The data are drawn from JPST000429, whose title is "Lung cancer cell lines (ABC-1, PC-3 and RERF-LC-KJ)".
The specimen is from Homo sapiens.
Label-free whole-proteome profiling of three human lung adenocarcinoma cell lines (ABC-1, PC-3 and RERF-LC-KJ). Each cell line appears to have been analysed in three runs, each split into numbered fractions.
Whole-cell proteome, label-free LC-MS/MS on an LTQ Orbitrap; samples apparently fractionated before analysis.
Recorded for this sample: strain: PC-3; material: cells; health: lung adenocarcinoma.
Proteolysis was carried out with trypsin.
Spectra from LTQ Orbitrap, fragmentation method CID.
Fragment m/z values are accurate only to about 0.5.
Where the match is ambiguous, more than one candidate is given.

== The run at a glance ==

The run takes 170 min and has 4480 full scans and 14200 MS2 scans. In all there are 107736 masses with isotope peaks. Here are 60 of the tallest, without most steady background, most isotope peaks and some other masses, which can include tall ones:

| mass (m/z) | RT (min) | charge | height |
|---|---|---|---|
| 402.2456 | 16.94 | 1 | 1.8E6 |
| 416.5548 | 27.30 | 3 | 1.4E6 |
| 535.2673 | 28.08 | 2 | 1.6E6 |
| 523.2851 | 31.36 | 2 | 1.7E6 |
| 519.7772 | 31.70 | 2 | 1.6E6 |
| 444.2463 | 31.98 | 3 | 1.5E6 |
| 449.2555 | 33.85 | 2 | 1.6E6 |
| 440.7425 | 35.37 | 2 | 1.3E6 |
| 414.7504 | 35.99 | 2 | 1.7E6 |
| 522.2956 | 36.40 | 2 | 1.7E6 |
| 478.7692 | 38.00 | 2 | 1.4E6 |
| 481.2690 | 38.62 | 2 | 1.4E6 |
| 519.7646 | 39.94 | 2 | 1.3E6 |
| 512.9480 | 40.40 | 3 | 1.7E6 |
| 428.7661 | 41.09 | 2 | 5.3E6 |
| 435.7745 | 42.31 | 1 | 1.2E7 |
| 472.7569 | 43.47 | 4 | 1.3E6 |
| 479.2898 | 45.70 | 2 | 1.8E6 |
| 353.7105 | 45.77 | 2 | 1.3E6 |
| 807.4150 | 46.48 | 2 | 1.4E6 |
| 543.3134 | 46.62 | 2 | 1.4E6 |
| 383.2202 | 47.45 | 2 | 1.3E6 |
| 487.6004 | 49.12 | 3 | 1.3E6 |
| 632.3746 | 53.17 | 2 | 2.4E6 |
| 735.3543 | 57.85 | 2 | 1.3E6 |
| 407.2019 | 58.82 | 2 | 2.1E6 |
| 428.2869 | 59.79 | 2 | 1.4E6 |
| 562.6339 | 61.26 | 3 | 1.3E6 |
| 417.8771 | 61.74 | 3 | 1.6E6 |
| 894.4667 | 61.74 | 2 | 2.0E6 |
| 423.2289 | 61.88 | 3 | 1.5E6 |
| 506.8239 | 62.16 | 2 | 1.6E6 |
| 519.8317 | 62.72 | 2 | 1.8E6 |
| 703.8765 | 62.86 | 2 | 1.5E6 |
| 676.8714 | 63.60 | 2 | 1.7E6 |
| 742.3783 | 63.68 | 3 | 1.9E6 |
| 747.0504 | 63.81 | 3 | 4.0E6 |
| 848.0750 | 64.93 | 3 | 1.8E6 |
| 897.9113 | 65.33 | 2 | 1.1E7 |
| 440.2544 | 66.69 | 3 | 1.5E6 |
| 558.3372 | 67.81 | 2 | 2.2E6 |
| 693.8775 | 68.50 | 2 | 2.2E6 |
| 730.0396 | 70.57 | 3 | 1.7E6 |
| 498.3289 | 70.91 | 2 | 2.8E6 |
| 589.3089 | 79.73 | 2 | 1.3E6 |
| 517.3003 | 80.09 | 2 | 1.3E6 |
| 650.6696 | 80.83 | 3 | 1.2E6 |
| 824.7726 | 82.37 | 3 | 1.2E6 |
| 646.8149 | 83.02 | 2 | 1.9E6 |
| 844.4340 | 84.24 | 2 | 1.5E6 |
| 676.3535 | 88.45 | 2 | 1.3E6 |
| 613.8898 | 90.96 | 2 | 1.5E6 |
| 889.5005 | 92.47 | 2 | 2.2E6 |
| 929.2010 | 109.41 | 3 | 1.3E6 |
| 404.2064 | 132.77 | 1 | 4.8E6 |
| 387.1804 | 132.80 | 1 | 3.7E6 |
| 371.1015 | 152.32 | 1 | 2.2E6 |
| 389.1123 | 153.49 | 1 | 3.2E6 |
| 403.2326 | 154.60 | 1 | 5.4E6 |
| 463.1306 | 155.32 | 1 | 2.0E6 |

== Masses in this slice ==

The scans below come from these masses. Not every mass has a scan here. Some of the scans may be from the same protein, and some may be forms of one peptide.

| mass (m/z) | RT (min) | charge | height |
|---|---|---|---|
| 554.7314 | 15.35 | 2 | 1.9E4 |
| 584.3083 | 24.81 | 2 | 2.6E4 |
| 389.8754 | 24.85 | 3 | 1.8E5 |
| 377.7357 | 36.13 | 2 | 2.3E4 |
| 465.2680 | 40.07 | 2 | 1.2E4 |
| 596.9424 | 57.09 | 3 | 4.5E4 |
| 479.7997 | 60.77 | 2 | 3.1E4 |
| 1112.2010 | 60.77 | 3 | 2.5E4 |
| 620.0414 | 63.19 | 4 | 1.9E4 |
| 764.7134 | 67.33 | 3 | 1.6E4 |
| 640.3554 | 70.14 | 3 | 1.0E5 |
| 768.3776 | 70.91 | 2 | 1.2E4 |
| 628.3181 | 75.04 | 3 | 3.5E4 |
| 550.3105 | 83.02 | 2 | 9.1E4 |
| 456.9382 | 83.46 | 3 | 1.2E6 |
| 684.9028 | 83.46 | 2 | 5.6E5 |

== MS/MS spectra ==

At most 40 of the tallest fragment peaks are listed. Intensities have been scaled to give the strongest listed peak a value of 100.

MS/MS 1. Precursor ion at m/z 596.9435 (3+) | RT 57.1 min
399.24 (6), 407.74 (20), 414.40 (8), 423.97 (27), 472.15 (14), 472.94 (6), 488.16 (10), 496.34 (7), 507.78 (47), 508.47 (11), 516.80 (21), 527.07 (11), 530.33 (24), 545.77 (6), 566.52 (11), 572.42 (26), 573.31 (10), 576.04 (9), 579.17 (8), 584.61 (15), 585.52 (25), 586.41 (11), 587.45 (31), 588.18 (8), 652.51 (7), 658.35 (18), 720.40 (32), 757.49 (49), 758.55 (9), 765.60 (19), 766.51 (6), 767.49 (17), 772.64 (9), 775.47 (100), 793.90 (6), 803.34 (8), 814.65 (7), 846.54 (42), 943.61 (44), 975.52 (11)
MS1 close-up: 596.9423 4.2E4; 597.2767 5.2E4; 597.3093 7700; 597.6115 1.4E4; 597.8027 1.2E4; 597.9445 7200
Ion assignments: no assignments
Call: unassigned

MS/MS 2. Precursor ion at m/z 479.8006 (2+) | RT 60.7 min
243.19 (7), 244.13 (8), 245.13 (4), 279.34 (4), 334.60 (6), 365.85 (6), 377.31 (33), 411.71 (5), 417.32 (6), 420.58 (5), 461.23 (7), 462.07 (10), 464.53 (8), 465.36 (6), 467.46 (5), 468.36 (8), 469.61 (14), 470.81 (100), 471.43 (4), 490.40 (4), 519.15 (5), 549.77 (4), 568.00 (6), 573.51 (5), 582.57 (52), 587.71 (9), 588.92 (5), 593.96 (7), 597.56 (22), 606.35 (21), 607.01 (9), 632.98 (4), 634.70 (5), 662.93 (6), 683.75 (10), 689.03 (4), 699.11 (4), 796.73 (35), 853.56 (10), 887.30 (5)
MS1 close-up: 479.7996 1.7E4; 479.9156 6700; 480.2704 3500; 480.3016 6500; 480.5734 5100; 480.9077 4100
Ion assignments: y4 377.31 | y5 +L 490.40 | b2 +KN 243.19 | b4 +IL 469.61 | b5 +L 582.57 | b6 +T 683.75 | b7 +I 796.73 | b8 +G 853.56 | p-H2O^2 470.81
Call: KNILLTIGS
Certainty: confident, 98%
From: Multifunctional protein CAD (CAD, P27708)

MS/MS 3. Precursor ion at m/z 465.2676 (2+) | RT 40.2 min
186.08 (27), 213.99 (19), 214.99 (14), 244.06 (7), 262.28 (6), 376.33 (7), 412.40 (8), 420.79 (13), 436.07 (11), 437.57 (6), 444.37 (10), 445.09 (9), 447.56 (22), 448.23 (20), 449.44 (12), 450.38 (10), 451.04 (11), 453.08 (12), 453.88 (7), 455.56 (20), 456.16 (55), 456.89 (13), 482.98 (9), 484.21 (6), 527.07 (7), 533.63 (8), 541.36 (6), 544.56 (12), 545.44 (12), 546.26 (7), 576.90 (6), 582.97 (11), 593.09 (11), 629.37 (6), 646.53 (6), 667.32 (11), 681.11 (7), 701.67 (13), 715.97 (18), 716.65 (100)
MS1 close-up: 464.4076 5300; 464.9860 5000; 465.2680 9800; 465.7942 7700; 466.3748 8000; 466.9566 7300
Ion assignments: y2 +SR 262.28 | y4 +GG 376.33 | y8 716.65 | b2 +GR 213.99 | y2-H2O 244.06 | a2 186.08 | p-H2O^2 456.16
Call: GRGLVAGGSR
Certainty: confident, 98%
From: Kinesin-like protein KIF26A (KIF26A, Q9ULI4)

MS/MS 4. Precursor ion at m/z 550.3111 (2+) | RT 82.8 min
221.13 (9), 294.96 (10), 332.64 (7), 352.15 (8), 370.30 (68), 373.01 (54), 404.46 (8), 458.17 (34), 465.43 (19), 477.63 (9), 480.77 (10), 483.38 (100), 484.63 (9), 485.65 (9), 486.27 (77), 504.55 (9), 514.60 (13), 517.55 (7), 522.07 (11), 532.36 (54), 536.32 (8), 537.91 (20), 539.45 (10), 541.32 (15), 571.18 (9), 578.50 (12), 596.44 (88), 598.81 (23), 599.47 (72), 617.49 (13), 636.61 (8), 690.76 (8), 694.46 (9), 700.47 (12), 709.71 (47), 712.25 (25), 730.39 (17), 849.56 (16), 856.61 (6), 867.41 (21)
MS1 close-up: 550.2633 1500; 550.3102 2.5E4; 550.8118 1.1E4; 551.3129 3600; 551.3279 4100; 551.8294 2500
Ion assignments: y3 +HTL 370.30 | y4 +L 483.38 | y5 +L 596.44 | y6 +L 709.71 | y7 +F 856.61 | b6 617.49 | b7 +L 730.39 | b8 +H 867.41 | y3-H2O 352.15 | y4-H2O 465.43 | y5-H2O 578.50 | b6-H2O 599.47 | b8-H2O 849.56 | b5-H2O or y9^2 486.27 | p-H2O^2 541.32
Call: EGGFLLLHTL
Certainty: confident, 99%
From: Fatty acid synthase (FASN, P49327)

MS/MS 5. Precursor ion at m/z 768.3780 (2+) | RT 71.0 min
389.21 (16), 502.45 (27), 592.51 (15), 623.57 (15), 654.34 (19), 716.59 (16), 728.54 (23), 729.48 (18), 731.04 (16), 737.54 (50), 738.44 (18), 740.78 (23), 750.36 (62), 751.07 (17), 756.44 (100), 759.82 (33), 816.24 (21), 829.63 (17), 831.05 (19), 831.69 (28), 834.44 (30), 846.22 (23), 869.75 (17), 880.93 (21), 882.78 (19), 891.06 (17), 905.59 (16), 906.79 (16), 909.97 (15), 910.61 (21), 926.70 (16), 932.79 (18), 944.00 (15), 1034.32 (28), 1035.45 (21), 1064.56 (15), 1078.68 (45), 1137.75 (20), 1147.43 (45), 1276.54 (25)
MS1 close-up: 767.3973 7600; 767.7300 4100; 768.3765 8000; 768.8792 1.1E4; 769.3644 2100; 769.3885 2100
Ion assignments: y3 +ELK 389.21 | y4 +L 502.45 | b7 834.44 | b9 +AE 1034.32 | b10 +L 1147.43 | b11 +E 1276.54 | b7-H2O 816.24 | p-H2O^2 759.82 | b9 iso1 1035.45
Call: TTEEMLEAELELK
Certainty: confident, 99%
From: Eukaryotic translation initiation factor 4 gamma 3 (EIF4G3, O43432)

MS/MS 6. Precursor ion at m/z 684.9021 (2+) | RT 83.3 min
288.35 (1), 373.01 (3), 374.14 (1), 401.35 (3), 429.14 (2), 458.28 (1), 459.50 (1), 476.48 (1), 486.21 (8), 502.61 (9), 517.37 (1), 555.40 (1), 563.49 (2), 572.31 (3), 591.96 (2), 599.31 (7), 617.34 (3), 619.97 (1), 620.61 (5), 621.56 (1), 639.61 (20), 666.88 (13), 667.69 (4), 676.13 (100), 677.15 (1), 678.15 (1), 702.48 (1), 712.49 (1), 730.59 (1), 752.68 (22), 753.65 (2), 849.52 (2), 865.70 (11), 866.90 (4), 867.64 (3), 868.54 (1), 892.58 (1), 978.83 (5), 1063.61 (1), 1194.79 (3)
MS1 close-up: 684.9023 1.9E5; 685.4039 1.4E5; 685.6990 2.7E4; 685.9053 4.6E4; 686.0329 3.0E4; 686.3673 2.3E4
Relative to scan 4, this peptide measures about 269.18 Da heavier. Recurring here: that scan's b6, b7 and b8. Shifted by that mass: scan 4's y3 to 639.61 (y5 here), y4 to 752.68 (y6 here), y5 to 865.70 (y7 here), y6 to 978.83 (y8 here).
Ion assignments: y2 +LR 288.35 | y3 +L 401.35 | y4 +T 502.61 | y5 +H 639.61 | y6 +L 752.68 | y7 +L 865.70 | y8 +L 978.83 | y11^2 +GGF 620.61 | b6 617.34 | b7 +L 730.59 | b8 +H 867.64 | b11 +TLL 1194.79 | p-H2O^2 676.13 | y6 iso1 753.65 | y7 iso1 866.90 | b8 iso1 868.54
Call: EGGFLLLHTLLR
Certainty: confident, 99%
From: Fatty acid synthase (FASN, P49327)

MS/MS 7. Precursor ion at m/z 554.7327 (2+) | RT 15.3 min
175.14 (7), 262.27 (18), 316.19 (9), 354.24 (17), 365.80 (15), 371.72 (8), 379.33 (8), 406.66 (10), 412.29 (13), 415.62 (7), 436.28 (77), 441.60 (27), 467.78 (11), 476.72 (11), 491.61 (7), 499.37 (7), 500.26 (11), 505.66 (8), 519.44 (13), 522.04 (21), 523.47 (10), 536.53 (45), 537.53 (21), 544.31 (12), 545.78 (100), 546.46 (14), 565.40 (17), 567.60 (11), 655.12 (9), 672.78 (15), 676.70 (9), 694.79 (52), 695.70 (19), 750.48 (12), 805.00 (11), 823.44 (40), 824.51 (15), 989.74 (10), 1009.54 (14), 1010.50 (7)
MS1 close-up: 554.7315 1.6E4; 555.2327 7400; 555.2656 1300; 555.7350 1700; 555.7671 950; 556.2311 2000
Ion assignments: y1 +R 175.14 | y2 +S 262.27 | y3 +C[+71.0371] 436.28 | y4 +E 565.40 | y6 +EE 823.44 | y6^2 412.29 | y7^2 +E 476.72 | y8 +G 1009.54 | b5 544.31 | p-H2O^2 545.78 | y6 iso1 824.51 | y8 iso1 1010.50
Call: VGEEEEC[+71.0371]SR
Certainty: fairly confident, 90%
From: Myosin-14 (MYH14, Q7Z406)

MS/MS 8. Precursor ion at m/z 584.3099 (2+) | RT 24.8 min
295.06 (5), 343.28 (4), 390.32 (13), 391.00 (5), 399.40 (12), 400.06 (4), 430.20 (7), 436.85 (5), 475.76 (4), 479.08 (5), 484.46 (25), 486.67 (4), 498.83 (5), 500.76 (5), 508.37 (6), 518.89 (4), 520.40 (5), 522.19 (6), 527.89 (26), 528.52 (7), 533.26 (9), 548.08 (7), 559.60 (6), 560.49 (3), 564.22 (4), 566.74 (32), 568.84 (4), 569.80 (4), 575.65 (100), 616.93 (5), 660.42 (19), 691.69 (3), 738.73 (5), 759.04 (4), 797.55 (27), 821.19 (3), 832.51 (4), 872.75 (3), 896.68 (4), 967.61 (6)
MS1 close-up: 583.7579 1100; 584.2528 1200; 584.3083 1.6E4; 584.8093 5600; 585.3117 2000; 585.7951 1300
Ion assignments: y4 430.20 | y6 +TE 660.42 | y7 +H 797.55 | y7^2 399.40 | y9 +GL 967.61 | y9^2 484.46 | y10^2 +S 527.89 | b5 508.37 | b9 896.68 | y7-H2O^2 390.32 | p-H2O^2 575.65
Call: ISGLHTESAPR
Certainty: confident, 99%
From: Fatty acid synthase (FASN, P49327)

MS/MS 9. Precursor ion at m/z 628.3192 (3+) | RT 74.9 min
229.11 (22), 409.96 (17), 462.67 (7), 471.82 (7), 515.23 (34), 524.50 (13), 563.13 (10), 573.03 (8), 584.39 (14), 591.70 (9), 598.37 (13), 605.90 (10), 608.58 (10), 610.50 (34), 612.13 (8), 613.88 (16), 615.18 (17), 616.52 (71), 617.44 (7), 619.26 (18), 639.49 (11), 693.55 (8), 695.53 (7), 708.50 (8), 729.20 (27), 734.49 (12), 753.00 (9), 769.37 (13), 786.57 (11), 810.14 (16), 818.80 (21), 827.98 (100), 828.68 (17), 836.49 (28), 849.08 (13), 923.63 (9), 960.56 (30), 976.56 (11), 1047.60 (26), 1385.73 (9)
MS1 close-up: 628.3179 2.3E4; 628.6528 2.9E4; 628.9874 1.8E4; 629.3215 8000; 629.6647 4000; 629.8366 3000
Ion assignments: y7 836.49 | y8 +S 923.63 | y8^2 462.67 | y12 1385.73 | y12^2 693.55 | b8 960.56 | b9 +S 1047.60 | b5-NH3 610.50 | b8-H2O^2 471.82 | b9-H2O^2 515.23 | b9^2 or y4 524.50
Call: KKLQEM(ox)VSSIQASM(ox)DR
Certainty: leaning, 75%
From: Deubiquitinating protein VCPIP1 (VCPIP1, Q96JH7), if the peptide is right

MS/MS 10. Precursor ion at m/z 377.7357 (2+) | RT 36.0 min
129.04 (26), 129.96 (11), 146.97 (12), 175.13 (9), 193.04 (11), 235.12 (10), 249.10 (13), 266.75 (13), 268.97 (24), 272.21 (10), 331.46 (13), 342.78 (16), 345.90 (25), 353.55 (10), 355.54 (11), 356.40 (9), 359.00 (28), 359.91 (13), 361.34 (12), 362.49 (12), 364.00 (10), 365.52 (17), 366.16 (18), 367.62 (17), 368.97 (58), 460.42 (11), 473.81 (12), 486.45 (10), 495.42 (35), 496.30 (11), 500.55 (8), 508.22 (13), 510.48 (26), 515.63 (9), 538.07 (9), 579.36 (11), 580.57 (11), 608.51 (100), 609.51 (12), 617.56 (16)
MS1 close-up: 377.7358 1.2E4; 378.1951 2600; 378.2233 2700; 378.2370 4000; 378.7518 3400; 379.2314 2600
Ion assignments: no assignments
Call: no confident match

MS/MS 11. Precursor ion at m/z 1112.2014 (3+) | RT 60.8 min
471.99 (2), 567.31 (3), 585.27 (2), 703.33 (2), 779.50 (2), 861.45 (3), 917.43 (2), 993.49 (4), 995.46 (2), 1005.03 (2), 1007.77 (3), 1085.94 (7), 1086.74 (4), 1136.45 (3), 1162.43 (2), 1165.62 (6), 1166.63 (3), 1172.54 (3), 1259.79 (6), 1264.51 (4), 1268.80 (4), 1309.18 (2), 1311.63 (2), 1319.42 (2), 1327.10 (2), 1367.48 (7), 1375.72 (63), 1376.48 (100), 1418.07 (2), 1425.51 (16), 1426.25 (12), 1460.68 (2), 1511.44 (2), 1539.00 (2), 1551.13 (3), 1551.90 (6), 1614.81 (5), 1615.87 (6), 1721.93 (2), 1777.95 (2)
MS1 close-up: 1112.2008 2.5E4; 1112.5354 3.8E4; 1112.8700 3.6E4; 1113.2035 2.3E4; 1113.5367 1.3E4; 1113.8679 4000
Ion assignments: y9 993.49 | y11 +TA 1165.62 | y12 +V 1264.51 | y14 +PV 1460.68 | y15^2 +P 779.50 | y16 +G 1614.81 | y27^2 1375.72 | y28^2 +V 1425.51 | b6 585.27 | b18 1777.95 | b22^2 1085.94 | b23^2 +T 1136.45 | b31^2 1551.13 | b6-H2O 567.31 | y11 iso1 1166.63 | y16 iso1 1615.87
Call: LSDGLVPSQGNIEHSADGPPVVTAEDASLEDSK
Certainty: fairly confident, 90%
From: Isoform 3 of Ankyrin-3 (ANK3, Q12955-5) (or a close relative)

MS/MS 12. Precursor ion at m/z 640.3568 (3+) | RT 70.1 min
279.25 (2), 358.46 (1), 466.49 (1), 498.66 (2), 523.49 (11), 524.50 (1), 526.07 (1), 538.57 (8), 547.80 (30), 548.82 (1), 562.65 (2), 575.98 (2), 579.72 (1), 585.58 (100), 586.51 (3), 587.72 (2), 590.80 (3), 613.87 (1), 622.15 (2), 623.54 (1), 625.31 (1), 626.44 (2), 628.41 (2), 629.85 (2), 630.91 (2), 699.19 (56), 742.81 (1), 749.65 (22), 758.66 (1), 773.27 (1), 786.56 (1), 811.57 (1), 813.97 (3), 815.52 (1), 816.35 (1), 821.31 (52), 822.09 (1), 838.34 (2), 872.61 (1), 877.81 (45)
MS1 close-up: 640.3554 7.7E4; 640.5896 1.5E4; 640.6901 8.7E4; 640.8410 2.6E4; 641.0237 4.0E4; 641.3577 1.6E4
Ion assignments: b7 538.57 | b4-H2O 279.25 | b10-H2O 749.65
Call: AGPAALGSAANHSAALLGRGR as its M+1 isotope
Certainty: doubtful, 25%
From: Glutamate dehydrogenase 2, mitochondrial (GLUD2, P49448), if the peptide is right

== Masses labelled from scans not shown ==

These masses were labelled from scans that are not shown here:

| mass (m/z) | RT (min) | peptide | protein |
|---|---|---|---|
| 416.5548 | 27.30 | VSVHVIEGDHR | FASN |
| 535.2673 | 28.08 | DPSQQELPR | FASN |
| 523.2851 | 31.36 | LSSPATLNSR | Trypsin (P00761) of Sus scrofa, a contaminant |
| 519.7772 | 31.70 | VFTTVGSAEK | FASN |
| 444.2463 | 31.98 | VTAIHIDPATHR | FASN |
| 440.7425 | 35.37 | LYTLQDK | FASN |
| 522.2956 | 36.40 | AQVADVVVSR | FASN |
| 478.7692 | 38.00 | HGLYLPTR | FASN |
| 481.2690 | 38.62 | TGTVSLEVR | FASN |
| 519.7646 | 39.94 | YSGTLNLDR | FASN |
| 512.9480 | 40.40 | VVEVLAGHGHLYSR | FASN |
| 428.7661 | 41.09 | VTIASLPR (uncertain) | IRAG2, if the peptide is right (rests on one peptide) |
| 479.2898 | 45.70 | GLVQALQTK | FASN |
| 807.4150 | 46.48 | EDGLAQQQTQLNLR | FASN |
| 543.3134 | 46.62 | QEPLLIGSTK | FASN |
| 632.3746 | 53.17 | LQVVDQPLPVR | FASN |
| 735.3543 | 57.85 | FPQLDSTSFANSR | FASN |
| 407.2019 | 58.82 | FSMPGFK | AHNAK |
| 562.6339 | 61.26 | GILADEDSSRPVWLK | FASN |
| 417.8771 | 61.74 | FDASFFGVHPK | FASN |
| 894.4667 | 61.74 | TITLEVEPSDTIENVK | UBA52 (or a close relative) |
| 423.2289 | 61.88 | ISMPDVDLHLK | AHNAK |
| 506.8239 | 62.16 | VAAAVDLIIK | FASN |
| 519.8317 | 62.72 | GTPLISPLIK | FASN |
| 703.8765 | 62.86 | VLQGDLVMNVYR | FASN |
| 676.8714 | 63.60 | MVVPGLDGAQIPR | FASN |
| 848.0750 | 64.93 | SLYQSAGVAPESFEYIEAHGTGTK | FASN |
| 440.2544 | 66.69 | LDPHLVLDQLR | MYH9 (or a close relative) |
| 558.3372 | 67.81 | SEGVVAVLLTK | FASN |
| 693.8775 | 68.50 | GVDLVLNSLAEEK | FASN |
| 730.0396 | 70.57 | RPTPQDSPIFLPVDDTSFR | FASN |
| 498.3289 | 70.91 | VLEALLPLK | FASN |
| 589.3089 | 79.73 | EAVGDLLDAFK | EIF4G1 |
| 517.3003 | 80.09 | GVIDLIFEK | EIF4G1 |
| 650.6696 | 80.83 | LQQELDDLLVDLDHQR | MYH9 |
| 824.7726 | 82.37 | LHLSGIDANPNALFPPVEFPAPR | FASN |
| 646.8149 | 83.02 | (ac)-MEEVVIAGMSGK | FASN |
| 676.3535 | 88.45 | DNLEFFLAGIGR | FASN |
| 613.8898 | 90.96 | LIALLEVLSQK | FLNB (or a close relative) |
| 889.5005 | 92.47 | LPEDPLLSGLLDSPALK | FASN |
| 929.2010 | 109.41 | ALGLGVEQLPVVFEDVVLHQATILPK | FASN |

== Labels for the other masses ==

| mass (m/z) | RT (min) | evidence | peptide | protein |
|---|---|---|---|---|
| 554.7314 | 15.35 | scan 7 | VGEEEEC[+71.0371]SR | MYH14 |
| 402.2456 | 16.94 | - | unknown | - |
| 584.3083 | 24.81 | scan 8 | ISGLHTESAPR | FASN |
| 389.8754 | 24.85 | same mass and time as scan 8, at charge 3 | ISGLHTESAPR | FASN |
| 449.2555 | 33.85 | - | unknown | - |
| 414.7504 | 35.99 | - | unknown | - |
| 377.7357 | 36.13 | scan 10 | unknown | - |
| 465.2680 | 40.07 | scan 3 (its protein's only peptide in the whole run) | GRGLVAGGSR | KIF26A (rests on one peptide) |
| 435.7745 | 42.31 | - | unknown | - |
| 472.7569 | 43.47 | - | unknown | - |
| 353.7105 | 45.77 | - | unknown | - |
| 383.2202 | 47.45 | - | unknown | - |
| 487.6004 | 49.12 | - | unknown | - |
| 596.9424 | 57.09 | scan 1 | unknown | - |
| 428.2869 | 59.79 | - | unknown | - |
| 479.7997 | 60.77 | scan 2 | KNILLTIGS | CAD |
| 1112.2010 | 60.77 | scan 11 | LSDGLVPSQGNIEHSADGPPVVTAEDASLEDSK | ANK3 (or a close relative) |
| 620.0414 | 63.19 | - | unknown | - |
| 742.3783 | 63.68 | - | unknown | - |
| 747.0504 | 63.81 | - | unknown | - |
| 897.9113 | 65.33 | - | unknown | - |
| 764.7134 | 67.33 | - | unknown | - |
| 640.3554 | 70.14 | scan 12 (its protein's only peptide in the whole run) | AGPAALGSAANHSAALLGRGR as its M+1 isotope (only a guess) | GLUD2, if the peptide is right (rests on one peptide) |
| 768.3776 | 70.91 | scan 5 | TTEEMLEAELELK | EIF4G3 |
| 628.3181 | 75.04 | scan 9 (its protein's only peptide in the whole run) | KKLQEM(ox)VSSIQASM(ox)DR (uncertain) | VCPIP1, if the peptide is right (rests on one peptide) |
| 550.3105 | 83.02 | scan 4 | EGGFLLLHTL | FASN |
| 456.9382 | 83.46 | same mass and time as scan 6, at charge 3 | EGGFLLLHTLLR | FASN |
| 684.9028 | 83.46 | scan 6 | EGGFLLLHTLLR | FASN |
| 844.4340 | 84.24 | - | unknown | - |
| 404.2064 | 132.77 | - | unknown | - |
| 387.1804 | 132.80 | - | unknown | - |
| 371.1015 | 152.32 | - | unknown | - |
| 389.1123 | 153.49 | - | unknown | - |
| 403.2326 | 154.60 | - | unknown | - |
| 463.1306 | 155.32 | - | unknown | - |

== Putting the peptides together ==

- Scans 4, 6 and 8: 3 peptides of Fatty acid synthase (FASN, P49327). These scans cover residues 1094-1104 and 1338-1349 of its 2511 residues.